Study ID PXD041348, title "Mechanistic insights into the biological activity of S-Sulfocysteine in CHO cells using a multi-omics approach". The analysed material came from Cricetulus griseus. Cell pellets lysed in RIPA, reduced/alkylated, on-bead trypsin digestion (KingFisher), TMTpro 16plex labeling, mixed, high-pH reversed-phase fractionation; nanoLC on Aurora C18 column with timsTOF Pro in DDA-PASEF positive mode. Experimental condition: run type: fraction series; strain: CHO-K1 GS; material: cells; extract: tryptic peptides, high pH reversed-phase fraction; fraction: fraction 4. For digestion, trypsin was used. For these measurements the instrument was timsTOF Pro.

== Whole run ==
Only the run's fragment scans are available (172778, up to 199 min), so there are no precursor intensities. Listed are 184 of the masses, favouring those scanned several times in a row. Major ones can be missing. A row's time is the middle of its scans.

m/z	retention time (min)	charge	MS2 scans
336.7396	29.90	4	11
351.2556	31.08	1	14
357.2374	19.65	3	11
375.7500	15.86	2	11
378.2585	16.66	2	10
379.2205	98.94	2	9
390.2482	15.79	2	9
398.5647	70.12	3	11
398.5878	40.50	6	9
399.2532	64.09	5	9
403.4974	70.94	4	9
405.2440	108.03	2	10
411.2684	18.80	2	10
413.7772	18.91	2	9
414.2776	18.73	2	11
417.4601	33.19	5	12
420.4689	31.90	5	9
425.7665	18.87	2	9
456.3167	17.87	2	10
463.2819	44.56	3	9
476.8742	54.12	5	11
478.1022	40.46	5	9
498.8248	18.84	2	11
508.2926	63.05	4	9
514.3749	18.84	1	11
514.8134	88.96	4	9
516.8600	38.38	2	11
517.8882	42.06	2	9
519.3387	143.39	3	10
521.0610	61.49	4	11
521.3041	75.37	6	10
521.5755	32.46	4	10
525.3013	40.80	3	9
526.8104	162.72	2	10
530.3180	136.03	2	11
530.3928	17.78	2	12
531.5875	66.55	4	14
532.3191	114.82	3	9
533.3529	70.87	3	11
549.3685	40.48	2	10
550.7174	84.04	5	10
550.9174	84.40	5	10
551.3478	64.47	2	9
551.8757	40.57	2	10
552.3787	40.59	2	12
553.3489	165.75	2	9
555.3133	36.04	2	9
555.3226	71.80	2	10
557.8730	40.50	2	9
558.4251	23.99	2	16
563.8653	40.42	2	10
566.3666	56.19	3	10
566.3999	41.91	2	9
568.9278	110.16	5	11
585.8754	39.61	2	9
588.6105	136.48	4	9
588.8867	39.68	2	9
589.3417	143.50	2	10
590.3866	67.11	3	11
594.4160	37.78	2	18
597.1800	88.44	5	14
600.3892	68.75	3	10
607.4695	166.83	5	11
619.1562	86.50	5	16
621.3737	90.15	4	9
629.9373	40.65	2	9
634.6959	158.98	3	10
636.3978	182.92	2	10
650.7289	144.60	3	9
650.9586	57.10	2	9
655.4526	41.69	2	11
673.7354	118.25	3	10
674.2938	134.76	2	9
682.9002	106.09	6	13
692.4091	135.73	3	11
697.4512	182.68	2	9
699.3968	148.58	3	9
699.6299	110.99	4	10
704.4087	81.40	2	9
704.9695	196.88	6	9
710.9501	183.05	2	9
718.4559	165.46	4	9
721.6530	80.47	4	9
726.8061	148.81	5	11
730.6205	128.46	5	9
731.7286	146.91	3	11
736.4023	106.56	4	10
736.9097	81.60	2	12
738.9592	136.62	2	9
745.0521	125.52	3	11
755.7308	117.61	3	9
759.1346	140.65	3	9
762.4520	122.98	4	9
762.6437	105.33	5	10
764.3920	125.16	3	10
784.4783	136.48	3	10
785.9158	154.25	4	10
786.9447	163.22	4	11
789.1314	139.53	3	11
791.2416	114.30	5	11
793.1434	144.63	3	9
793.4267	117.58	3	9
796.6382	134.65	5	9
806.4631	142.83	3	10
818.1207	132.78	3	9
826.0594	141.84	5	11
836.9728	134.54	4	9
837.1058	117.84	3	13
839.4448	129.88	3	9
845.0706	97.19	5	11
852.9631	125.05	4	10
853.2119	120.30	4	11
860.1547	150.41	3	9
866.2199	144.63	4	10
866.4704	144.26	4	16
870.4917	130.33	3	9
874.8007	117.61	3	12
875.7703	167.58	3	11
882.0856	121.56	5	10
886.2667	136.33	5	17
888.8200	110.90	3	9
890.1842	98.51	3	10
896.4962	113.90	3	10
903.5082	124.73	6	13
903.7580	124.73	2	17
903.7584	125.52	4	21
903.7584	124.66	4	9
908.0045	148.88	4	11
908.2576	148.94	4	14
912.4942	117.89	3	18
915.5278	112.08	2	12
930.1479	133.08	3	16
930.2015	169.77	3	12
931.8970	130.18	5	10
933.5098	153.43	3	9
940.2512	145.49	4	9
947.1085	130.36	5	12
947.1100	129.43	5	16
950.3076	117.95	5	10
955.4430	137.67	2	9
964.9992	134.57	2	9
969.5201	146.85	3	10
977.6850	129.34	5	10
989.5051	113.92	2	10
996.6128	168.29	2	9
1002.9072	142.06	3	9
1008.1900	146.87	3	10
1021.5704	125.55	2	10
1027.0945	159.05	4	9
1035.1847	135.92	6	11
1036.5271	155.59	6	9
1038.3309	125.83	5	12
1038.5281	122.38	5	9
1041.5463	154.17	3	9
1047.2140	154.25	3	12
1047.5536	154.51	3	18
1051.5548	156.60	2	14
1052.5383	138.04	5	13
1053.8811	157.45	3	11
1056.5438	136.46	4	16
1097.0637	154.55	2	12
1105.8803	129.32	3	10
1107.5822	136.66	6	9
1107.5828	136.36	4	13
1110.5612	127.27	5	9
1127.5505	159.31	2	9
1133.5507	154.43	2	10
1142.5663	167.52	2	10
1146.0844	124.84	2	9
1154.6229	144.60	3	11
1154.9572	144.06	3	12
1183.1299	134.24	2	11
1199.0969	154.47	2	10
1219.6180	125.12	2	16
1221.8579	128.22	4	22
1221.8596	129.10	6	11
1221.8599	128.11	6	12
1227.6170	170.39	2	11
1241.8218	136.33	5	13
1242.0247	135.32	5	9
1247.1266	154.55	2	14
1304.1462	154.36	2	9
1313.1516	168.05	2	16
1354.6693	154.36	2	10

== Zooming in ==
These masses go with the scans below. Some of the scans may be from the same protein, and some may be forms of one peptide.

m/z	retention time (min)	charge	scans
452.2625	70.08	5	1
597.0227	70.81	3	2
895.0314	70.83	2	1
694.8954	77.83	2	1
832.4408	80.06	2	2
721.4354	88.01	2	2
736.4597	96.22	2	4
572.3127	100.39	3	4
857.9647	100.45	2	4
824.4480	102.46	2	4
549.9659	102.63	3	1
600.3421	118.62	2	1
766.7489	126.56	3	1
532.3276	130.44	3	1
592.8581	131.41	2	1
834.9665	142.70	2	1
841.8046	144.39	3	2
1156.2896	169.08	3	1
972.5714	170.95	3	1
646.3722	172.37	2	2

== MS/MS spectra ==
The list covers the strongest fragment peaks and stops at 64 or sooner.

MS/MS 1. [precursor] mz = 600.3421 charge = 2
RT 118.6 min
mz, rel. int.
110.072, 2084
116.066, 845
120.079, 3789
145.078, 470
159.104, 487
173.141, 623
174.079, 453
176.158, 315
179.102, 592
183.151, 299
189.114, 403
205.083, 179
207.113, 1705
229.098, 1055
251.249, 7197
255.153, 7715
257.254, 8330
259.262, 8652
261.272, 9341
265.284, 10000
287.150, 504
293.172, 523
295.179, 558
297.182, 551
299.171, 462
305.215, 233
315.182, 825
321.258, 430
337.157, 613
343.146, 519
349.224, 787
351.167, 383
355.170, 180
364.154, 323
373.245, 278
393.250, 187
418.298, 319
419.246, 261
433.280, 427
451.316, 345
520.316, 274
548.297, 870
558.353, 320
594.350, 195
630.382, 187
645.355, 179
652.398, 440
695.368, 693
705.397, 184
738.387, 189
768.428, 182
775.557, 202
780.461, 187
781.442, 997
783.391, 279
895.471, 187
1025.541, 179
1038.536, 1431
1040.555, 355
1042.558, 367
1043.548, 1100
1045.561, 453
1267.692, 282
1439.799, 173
Assigned peaks: 120.079 [imm(F)]; 305.215 [intact tag]; 418.298 [b1]; 419.246 [y3]; 548.297 [y4]; 652.398 [b3]; 695.368 [y5]; 781.442 [b4]
Ranked matches: {"(+304.21)-ISFELMR": "90%"}

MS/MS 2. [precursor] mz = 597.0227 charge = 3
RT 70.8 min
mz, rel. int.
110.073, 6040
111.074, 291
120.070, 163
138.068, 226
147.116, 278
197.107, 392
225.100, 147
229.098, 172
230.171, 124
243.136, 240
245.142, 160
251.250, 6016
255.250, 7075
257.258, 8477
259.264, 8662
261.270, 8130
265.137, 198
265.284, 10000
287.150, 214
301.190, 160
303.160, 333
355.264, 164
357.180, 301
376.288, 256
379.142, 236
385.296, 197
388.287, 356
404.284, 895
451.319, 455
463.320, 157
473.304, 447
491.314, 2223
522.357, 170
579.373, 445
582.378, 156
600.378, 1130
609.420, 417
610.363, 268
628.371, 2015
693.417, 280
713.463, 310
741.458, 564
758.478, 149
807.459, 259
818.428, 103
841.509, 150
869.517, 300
Assigned peaks: 110.073 [imm(H)]; 376.288 [a1]; 404.284 [b1]; 451.319 [y1]; 463.320 [a2]; 473.304 [b2-H2O]; 491.314 [b2]; 522.357 [y2]; 579.373 [y3]; 600.378 [a3]; 610.363 [b3-H2O]; 628.371 [b3]; 693.417 [y4]; 713.463 [a4]; 741.458 [b4]; 807.459 [y5]; 869.517 [b5]
Ranked matches: {"(+304.21)-VSHLQLNNGAK(+304.21)": "99%"}

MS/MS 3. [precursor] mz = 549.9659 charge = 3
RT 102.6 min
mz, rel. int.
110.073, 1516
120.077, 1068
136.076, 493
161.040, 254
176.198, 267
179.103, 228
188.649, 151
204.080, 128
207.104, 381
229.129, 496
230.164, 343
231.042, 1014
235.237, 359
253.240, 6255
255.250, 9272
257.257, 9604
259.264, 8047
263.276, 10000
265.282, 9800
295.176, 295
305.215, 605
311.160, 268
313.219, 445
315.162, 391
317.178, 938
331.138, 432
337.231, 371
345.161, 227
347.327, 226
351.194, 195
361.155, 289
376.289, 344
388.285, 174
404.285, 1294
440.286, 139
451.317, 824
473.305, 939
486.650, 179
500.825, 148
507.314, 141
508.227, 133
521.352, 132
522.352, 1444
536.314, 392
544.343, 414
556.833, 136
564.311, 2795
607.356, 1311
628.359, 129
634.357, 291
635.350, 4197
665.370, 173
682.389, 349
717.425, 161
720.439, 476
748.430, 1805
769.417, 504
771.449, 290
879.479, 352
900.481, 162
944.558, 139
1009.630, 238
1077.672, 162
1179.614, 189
Assigned peaks: 305.215 [intact tag]; 376.289 [a1]; 404.285 [b1]; 451.317 [y1]; 522.352 [y2]; 536.314 [a2]; 564.311 [b2]; 607.356 [a3]; 635.350 [b3]; 665.370 [y3-NH3]; 682.389 [y3]; 720.439 [a4]; 748.430 [b4]; 769.417 [y4]; 879.479 [b5]
Ranked matches: {"(+304.21)-VC(+57.02)ALMSC(+57.02)AK(+304.21)": "99%"}

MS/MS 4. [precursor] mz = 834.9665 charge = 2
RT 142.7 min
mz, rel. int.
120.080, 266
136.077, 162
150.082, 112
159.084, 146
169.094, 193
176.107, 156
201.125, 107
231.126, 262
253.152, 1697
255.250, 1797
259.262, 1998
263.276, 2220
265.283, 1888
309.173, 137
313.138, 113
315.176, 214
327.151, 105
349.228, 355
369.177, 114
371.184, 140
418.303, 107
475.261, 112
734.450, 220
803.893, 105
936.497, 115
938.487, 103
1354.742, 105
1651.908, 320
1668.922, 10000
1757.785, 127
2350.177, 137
Assigned peaks: 120.080 [imm(F)]; 418.303 [b1]; 475.261 [y5]; 936.497 [y9]; 1668.922 [p]
Ranked matches: {"(+304.21)-LLSDLSNFTGAAR": "90%"}

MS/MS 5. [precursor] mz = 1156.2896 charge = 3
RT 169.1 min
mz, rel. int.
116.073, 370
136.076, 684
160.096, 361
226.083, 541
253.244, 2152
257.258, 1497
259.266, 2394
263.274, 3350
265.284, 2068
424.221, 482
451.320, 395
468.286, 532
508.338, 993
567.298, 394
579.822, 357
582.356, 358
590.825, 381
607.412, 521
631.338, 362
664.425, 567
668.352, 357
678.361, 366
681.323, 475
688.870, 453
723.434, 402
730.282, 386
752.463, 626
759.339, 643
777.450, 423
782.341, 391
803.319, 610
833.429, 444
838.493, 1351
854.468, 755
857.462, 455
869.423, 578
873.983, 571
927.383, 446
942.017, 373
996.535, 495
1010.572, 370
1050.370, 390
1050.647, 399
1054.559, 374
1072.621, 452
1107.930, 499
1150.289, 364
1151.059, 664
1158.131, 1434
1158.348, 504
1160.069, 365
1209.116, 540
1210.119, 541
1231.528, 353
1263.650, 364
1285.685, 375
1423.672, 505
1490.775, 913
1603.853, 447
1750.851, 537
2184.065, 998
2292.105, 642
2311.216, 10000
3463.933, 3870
Assigned peaks: 451.320 [y1]; 508.338 [y2]; 607.412 [y3]; 664.425 [y4]; 777.450 [b4]; 838.493 [y6]; 1050.647 [y8]; 1150.289 [p-H2O+++]
Ranked matches: {"(+304.21)-MLDINNQQLDLSNWQEAVVLSSGVGK(+304.21)": "90%"}

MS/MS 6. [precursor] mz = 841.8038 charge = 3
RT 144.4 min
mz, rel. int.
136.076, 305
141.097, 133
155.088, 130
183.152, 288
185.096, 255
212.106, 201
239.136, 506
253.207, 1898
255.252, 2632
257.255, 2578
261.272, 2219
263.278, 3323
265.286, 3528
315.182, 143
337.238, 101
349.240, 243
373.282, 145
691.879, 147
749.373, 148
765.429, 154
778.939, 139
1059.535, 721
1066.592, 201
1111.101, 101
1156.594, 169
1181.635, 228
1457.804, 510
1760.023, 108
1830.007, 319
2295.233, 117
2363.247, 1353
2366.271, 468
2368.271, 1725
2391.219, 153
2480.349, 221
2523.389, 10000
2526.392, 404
Assigned peaks: 136.076 [imm(Y)]; 765.429 [y6]; 778.939 [b8++]; 1066.592 [y9]; 1181.635 [y10]; 1457.804 [b7]; 1830.007 [y13]; 2523.389 [p]
Ranked matches: {"(+304.21)-FELSK(+304.21)EDVTTLLSYNR": "85%"}

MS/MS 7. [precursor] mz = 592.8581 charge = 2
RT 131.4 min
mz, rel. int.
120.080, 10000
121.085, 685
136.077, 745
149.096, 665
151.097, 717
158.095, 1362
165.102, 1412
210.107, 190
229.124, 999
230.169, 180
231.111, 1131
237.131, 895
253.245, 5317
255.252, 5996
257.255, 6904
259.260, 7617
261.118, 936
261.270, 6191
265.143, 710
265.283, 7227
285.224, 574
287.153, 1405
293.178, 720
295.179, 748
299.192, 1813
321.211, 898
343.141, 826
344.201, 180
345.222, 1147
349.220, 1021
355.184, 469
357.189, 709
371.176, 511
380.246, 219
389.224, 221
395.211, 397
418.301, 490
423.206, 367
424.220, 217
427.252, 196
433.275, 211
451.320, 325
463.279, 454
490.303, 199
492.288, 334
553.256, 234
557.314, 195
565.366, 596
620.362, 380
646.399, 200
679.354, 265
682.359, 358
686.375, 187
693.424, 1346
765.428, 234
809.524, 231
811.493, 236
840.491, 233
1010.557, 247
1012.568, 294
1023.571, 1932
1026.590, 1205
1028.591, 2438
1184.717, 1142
Assigned peaks: 120.080 [imm(F)]; 121.085 [imm(F) M+1]; 158.095 [y1-NH3]; 345.222 [y3]; 418.301 [b1]; 492.288 [y4]; 565.366 [b2]; 620.362 [y5]; 693.424 [b3]; 840.491 [b4]
Ranked matches: {"(+304.21)-LFQFIGR": "90%"}

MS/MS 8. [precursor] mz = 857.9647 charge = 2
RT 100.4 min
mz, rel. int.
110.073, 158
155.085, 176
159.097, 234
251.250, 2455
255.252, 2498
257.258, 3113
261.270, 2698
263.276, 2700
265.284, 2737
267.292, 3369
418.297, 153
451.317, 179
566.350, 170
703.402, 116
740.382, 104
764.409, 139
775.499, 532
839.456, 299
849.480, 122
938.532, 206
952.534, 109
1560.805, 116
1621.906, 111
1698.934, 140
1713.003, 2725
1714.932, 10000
Assigned peaks: 110.073 [imm(H)]; 418.297 [b1]; 451.317 [y1]; 566.350 [y2]; 703.402 [y3]; 764.409 [b3]
Ranked matches: {"(+304.21)-LWC(+57.02)TFHDK(+304.21)": "90%"}

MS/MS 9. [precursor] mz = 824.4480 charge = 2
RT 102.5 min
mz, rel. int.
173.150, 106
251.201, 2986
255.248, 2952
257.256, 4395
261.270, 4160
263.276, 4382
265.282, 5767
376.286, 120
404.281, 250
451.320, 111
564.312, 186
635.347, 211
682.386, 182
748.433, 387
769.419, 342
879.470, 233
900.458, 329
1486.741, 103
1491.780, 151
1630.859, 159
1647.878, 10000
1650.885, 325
Same neutral mass as scan 3, at another charge and at about the same time. The peaks in common include that scan's b1, b2, b3, b4, b5, y1, y3 and y4.
Assigned peaks: 376.286 [a1]; 404.281 [b1]; 451.320 [y1]; 564.312 [b2]; 635.347 [b3]; 682.386 [y3]; 748.433 [b4]; 769.419 [y4]; 879.470 [b5]; 900.458 [y5]; 1647.878 [p]
Ranked matches: {"(+304.21)-VC(+57.02)ALMSC(+57.02)AK(+304.21)": "90%"}

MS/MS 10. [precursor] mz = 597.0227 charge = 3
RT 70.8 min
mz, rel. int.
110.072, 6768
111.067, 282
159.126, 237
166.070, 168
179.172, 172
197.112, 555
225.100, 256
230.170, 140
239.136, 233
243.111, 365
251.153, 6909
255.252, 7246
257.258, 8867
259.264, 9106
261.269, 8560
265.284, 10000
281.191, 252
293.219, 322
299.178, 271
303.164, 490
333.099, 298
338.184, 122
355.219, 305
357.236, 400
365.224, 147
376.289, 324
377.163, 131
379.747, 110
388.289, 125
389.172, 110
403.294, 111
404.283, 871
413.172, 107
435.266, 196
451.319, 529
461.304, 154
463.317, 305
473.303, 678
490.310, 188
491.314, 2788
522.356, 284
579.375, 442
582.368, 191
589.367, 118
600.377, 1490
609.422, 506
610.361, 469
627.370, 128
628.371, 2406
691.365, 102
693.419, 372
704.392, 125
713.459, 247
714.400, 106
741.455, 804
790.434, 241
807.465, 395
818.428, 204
The same precursor as scan 2 and at about the same time. Recurring here: that scan's b2, b3, b4, y1, y2, y3, y4 and y5.
Assigned peaks: 110.072 [imm(H)]; 338.184 [internal-SHL]; 376.289 [a1]; 404.283 [b1]; 435.266 [b5++]; 451.319 [y1]; 463.317 [a2]; 473.303 [b2-H2O]; 491.314 [b2]; 522.356 [y2]; 579.375 [y3]; 600.377 [a3]; 610.361 [b3-H2O]; 628.371 [b3]; 693.419 [y4]; 713.459 [a4]; 741.455 [b4]; 790.434 [y5-NH3]; 807.465 [y5]
Ranked matches: {"(+304.21)-VSHLQLNNGAK(+304.21)": "99%"}

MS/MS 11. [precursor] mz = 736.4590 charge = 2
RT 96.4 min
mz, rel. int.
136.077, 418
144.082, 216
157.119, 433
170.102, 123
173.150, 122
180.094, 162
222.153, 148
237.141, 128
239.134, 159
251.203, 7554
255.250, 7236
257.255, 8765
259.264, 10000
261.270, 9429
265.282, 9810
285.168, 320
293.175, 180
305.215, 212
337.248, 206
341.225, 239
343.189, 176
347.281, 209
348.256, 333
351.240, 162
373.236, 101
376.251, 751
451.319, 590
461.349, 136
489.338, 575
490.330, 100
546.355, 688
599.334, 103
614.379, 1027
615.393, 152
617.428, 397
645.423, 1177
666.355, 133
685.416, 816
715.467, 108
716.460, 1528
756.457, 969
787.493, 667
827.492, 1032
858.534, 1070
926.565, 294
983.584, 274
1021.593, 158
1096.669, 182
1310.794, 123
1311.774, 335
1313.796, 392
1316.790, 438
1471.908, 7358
Assigned peaks: 136.077 [imm(Y)]; 305.215 [intact tag]; 348.256 [a1]; 376.251 [b1]; 451.319 [y1]; 489.338 [b2]; 546.355 [b3]; 614.379 [y2]; 617.428 [a4]; 645.423 [b4]; 685.416 [y3]; 716.460 [b5]; 756.457 [y4]; 787.493 [b6]; 827.492 [y5]; 858.534 [b7]; 926.565 [y6]; 983.584 [y7]; 1021.593 [b8]; 1096.669 [y8]; 1471.908 [p]
Ranked matches: {"(+304.21)-ALGVAAAYK(+304.21)": "99%"}

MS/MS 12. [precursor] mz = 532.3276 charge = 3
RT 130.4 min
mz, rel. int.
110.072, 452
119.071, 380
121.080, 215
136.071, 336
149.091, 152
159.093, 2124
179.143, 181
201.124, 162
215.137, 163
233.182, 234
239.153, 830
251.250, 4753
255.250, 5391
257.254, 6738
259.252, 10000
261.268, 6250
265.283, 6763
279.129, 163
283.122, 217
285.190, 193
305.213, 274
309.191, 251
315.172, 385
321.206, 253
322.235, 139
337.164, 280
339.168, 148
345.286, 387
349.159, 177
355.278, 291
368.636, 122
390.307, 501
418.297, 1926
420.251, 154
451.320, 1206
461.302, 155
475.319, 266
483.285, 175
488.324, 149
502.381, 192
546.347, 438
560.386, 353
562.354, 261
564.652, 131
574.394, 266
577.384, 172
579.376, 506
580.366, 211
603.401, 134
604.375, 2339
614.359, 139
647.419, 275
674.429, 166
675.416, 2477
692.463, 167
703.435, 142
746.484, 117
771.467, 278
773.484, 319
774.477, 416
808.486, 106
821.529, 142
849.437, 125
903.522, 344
Assigned peaks: 159.093 [imm(W)]; 305.213 [intact tag]; 390.307 [a1]; 418.297 [b1]; 451.320 [y1]; 562.354 [y2-NH3]; 579.376 [y2]; 604.375 [b2]; 647.419 [a3]; 675.416 [b3]; 692.463 [y3]; 746.484 [a4]; 774.477 [b4]; 903.522 [b5]
Ranked matches: {"(+304.21)-LWAVELQK(+304.21)": "90%"}

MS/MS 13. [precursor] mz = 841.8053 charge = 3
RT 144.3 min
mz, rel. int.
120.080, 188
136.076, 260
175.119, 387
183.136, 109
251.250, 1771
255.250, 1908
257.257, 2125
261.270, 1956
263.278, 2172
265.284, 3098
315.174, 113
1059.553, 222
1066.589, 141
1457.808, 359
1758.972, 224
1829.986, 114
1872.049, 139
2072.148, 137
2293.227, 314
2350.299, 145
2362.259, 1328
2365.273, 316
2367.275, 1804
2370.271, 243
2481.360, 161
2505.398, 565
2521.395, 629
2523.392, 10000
Same precursor as scan 6 and at about the same time. Shared peaks include that scan's b7, y9 and y13.
Assigned peaks: 120.080 [imm(F)]; 136.076 [imm(Y)]; 175.119 [y1]; 1066.589 [y9]; 1457.808 [b7]; 1758.972 [b10]; 1829.986 [y13]; 1872.049 [b11]; 2072.148 [b13]; 2523.392 [p]
Ranked matches: {"(+304.21)-FELSK(+304.21)EDVTTLLSYNR": "85%"}

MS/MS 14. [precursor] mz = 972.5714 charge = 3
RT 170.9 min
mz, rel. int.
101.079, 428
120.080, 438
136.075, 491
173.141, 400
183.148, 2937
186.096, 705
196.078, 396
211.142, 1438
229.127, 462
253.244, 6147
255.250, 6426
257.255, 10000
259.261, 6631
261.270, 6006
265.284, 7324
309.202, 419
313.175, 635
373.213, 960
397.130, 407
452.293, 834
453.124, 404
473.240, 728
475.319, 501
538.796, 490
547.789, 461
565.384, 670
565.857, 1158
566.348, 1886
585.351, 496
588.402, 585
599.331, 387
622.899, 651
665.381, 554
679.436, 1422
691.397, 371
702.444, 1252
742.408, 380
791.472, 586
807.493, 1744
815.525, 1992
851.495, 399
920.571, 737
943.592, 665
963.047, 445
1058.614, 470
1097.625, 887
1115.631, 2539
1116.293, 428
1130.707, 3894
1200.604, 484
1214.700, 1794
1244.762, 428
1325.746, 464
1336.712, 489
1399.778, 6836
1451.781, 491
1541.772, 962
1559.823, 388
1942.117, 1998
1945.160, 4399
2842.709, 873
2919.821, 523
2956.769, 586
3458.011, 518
Assigned peaks: 475.319 [b2]; 565.857 [y7++]; 566.348 [y2]; 588.402 [b3]; 679.436 [y3]; 702.444 [b4]; 807.493 [y4]; 815.525 [b5]; 851.495 [y12++]; 920.571 [y5]; 943.592 [b6]; 1058.614 [b7]; 1097.625 [b8-H2O]; 1115.631 [b8]; 1130.707 [y7]; 1214.700 [b9]; 1399.778 [b11]; 1559.823 [b12]
Ranked matches: {"(+304.21)-AVLNLQDGVNAC(+57.02)ILPLLQIDK(+304.21)": "99%"}

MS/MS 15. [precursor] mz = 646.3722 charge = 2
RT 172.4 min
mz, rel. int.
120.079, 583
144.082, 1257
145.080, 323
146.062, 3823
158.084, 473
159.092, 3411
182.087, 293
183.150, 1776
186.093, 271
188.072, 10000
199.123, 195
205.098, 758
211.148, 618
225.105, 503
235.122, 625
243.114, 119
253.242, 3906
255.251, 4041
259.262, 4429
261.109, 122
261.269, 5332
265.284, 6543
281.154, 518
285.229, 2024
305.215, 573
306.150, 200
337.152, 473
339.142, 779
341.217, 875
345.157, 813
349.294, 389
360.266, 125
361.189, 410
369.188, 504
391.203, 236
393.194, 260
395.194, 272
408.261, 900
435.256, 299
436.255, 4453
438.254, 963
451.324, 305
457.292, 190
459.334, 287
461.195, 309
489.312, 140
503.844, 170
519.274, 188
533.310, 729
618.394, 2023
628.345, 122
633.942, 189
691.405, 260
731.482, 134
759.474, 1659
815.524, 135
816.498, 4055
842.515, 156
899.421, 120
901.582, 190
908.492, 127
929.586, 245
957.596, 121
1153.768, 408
Assigned peaks: 159.092 [imm(W)]; 205.098 [y1]; 305.215 [intact tag]; 306.150 [y2]; 341.217 [internal-LGLG]; 345.157 [y3-H2O]; 408.261 [a1]; 436.255 [b1]; 533.310 [b2]; 618.394 [a3]; 628.345 [y6-H2O]; 731.482 [a4]; 759.474 [b4]; 816.498 [b5]; 929.586 [b6]
Ranked matches: {"(+304.21)-MPILGLGTW": "98%"}

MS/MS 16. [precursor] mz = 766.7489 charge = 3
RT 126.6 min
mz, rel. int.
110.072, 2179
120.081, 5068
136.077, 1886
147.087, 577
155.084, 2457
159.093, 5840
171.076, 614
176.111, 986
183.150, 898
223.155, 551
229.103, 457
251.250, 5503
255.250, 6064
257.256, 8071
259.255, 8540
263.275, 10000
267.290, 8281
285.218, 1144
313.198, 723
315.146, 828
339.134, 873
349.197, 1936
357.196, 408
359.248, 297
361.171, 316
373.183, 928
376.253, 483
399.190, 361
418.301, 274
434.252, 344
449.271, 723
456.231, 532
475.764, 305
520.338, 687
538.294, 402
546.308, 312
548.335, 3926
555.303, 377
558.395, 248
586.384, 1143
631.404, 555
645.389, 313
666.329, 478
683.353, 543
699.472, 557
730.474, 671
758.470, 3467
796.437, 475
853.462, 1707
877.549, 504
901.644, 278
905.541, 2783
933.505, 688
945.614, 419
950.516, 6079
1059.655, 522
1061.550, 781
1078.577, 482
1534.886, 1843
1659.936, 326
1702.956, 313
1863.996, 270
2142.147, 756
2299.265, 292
Assigned peaks: 110.072 [imm(H)]; 120.081 [imm(F)]; 159.093 [imm(W)]; 449.271 [b2]; 456.231 [y4]; 475.764 [y9++]; 520.338 [a3]; 548.335 [b3]; 555.303 [y5]; 645.389 [b4]; 666.329 [y6-NH3]; 683.353 [y6]; 730.474 [a5]; 758.470 [b5]; 796.437 [y7]; 853.462 [y8]; 877.549 [a6]; 905.541 [b6]; 950.516 [y9]; 1061.550 [y10-NH3]; 1078.577 [y10]
Ranked matches: {"(+304.21)-GSVPLFWEQPGLQVGSHR": "99%"}

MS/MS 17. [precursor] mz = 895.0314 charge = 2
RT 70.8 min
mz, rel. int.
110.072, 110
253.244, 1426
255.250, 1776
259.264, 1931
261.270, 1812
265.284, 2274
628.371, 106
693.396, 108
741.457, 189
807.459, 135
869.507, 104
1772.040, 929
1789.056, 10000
Same neutral mass as scan 2, in a different charge state and at about the same time. Shared peaks include scan 2's b3, b4, b5 and y5.
Assigned peaks: 110.072 [imm(H)]; 628.371 [b3]; 693.396 [y10++]; 741.457 [b4]; 807.459 [y5]; 869.507 [b5]; 1789.056 [p]
Ranked matches: {"(+304.21)-VSHLQLNNGAK(+304.21)": "90%"}

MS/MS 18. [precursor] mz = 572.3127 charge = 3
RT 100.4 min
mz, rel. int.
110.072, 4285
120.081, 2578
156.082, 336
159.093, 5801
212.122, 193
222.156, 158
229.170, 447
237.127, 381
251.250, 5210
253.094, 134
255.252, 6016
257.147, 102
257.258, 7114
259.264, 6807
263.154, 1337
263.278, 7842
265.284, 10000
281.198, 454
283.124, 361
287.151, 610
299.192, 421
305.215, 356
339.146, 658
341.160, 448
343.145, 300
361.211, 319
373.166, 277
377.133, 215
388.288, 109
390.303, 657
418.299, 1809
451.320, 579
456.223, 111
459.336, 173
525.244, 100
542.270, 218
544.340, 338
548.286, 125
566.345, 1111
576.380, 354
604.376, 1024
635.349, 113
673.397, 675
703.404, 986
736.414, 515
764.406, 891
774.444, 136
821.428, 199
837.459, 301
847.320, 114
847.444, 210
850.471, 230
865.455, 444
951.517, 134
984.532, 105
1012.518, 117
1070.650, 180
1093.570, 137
Same neutral mass as scan 8, in a different charge state and at about the same time. The peaks in common include scan 8's b1, b3, y1, y2 and y3.
Assigned peaks: 110.072 [imm(H)]; 120.081 [imm(F)]; 159.093 [imm(W)]; 305.215 [intact tag]; 390.303 [a1]; 418.299 [b1]; 451.320 [y1]; 566.345 [y2]; 576.380 [a2]; 604.376 [b2]; 703.404 [y3]; 736.414 [a3]; 764.406 [b3]; 837.459 [a4]; 847.444 [b4-H2O]; 850.471 [y4]; 865.455 [b4]; 951.517 [y5]; 984.532 [a5]; 1012.518 [b5]
Ranked matches: {"(+304.21)-LWC(+57.02)TFHDK(+304.21)": "99%"}

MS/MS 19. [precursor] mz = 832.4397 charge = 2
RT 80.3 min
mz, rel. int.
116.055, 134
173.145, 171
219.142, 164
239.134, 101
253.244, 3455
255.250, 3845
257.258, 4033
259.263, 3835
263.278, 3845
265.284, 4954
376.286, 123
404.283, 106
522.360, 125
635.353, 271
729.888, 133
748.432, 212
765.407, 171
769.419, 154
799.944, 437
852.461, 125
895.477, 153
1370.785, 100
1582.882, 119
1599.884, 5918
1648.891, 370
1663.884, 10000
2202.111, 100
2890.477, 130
Against scan 9, the neutral mass is about 15.98 Da heavier. The peaks in common include that scan's b1, b3, b4 and y4.
Assigned peaks: 376.286 [a1]; 404.283 [b1]; 522.360 [y2]; 635.353 [b3]; 748.432 [b4]; 769.419 [y4]; 852.461 [y5-CH4SO]; 895.477 [b5]; 1663.884 [p]
Ranked matches: {"(+304.21)-VC(+57.02)ALM(+15.99)SC(+57.02)AK(+304.21)": "90%"}

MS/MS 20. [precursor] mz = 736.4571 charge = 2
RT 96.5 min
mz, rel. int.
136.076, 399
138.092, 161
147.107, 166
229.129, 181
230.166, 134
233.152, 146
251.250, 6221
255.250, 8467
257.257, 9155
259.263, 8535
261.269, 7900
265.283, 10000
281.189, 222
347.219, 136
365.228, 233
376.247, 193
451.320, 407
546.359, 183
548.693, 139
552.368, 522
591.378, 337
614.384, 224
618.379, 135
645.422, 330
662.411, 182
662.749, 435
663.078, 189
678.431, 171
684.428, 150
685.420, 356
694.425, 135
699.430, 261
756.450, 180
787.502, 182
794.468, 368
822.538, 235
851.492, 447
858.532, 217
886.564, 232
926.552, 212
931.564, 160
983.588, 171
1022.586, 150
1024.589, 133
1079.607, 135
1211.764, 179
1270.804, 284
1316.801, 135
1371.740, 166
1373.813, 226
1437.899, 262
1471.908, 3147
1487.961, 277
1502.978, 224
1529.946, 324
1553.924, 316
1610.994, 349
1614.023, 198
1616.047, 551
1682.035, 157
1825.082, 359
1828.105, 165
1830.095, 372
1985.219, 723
The same precursor as scan 11 and at about the same time. The peaks in common include scan 11's b6, b7, y1, y2, y3, y4, y6 and y7.
Assigned peaks: 136.076 [imm(Y)]; 376.247 [b1]; 451.320 [y1]; 546.359 [b3]; 614.384 [y2]; 645.422 [b4]; 685.420 [y3]; 756.450 [y4]; 787.502 [b6]; 858.532 [b7]; 926.552 [y6]; 983.588 [y7]; 1471.908 [p]
Ranked matches: {"(+304.21)-ALGVAAAYK(+304.21)": "90%"}

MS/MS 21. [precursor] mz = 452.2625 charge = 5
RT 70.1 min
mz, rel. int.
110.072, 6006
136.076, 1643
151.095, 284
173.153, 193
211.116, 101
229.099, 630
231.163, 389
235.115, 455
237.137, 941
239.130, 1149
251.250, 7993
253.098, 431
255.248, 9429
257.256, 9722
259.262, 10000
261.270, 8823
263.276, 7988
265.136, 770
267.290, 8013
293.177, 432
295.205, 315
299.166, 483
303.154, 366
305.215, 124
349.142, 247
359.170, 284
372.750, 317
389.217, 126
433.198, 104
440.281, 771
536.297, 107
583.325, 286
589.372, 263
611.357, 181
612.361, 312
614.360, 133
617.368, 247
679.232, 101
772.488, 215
Assigned peaks: no ion series assigned
Ranked matches: none found

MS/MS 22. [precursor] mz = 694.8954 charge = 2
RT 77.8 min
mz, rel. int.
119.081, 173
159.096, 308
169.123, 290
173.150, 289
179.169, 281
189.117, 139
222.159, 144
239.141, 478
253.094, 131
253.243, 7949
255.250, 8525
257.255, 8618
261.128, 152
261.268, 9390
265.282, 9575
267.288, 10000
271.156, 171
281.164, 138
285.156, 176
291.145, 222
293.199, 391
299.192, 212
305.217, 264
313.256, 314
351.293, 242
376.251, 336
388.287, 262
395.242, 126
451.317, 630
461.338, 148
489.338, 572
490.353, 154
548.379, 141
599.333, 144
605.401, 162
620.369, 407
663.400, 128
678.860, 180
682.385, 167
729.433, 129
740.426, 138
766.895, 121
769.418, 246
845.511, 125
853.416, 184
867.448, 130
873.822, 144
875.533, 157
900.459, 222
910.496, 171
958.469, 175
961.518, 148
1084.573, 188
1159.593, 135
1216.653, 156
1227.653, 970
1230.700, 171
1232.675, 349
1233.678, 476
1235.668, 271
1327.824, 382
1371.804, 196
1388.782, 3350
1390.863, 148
Relative to scan 3, this peptide measures about 259.10 Da lighter. The peaks in common include that scan's y1, y3 and y4. Moved by the same mass: that scan's b3 to 376.251 (b1 here), b4 to 489.338 (b2 here), b5 to 620.369 (b3 here).
Assigned peaks: 376.251 [b1]; 451.317 [y1]; 461.338 [a2]; 489.338 [b2]; 620.369 [b3]; 682.385 [y3]; 769.418 [y4]; 867.448 [b5]; 900.459 [y5]; 1388.782 [p]
Ranked matches: {"(+304.21)-ALMSC(+57.02)AK(+304.21)": "80%"}

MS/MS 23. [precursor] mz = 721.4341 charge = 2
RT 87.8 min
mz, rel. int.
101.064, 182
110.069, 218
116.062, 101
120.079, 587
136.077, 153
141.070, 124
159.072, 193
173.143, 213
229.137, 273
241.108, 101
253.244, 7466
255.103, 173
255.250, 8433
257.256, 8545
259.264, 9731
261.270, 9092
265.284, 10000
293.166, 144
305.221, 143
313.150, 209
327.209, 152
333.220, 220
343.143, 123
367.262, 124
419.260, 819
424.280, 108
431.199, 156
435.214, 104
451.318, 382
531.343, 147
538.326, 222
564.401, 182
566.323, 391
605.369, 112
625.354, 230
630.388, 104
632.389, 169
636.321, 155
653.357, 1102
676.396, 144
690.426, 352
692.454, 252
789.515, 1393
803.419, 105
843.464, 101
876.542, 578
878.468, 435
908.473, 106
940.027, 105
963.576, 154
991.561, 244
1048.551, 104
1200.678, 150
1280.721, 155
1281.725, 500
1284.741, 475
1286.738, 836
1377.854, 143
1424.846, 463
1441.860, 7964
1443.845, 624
Assigned peaks: 120.079 [imm(F)]; 419.260 [b1]; 451.318 [y1]; 538.326 [a2]; 564.401 [y2]; 566.323 [b2]; 625.354 [a3]; 636.321 [b3-NH3]; 653.357 [b3]; 692.454 [y3]; 789.515 [y4]; 876.542 [y5]; 878.468 [b5]; 991.561 [b6]; 1441.860 [p]
Ranked matches: {"(+304.21)-NFSPQIK(+304.21)": "90%"}

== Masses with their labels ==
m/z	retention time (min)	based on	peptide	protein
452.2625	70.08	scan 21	unknown	-
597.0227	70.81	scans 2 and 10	(+304.21)-VSHLQLNNGAK(+304.21)	Akr1b1
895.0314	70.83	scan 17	(+304.21)-VSHLQLNNGAK(+304.21)	Akr1b1
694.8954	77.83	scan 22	(+304.21)-ALMSC(+57.02)AK(+304.21) (uncertain)	Akr1b1, if the peptide is right
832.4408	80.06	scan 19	(+304.21)-VC(+57.02)ALM(+15.99)SC(+57.02)AK(+304.21)	Akr1b1
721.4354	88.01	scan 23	(+304.21)-NFSPQIK(+304.21)	Trpv2
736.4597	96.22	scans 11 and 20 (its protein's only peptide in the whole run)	(+304.21)-ALGVAAAYK(+304.21)	60S ribosomal protein L5 (G3HL96) (rests on one peptide)
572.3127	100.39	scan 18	(+304.21)-LWC(+57.02)TFHDK(+304.21)	Akr1b1
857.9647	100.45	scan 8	(+304.21)-LWC(+57.02)TFHDK(+304.21)	Akr1b1
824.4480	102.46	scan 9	(+304.21)-VC(+57.02)ALMSC(+57.02)AK(+304.21)	Akr1b1
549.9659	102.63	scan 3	(+304.21)-VC(+57.02)ALMSC(+57.02)AK(+304.21)	Akr1b1
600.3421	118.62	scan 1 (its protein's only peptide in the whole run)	(+304.21)-ISFELMR	E3 ubiquitin-protein ligase CHIP (A0A8C2MRQ3) (rests on one peptide)
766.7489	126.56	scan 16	(+304.21)-GSVPLFWEQPGLQVGSHR	Synj1
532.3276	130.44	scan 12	(+304.21)-LWAVELQK(+304.21)	Synj1
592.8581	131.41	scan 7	(+304.21)-LFQFIGR	Vps18
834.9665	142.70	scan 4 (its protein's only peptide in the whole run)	(+304.21)-LLSDLSNFTGAAR	Hps6 (rests on one peptide)
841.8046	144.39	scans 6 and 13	(+304.21)-FELSK(+304.21)EDVTTLLSYNR	Akr1b1
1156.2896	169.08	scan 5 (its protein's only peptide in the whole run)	(+304.21)-MLDINNQQLDLSNWQEAVVLSSGVGK(+304.21)	Agrn (rests on one peptide)
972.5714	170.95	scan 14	(+304.21)-AVLNLQDGVNAC(+57.02)ILPLLQIDK(+304.21)	Trpv2
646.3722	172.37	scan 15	(+304.21)-MPILGLGTW	Akr1b1

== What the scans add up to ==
- Scans 2, 3, 6, 8, 9, 10, 13, 15, 17, 18 and 19: 5 peptides of aldose reductase (Akr1b1, G3HH30). These scans cover residues 2-21, 79-86, 279-294 and 298-306 of its 316 residues. Scan 22 may belong here too.
- Scans 12 and 16: 2 peptides of Synaptojanin-1 (Synj1, A0A8C2LUM9). These scans cover residues 290-307 and 649-656 of its 1599 residues.
- Scans 14 and 23: 2 peptides of Transient receptor potential cation channel subfamily V member 2 (Trpv2, A0A8C2MCB2). These scans cover residues 45-51 and 119-139 of its 756 residues.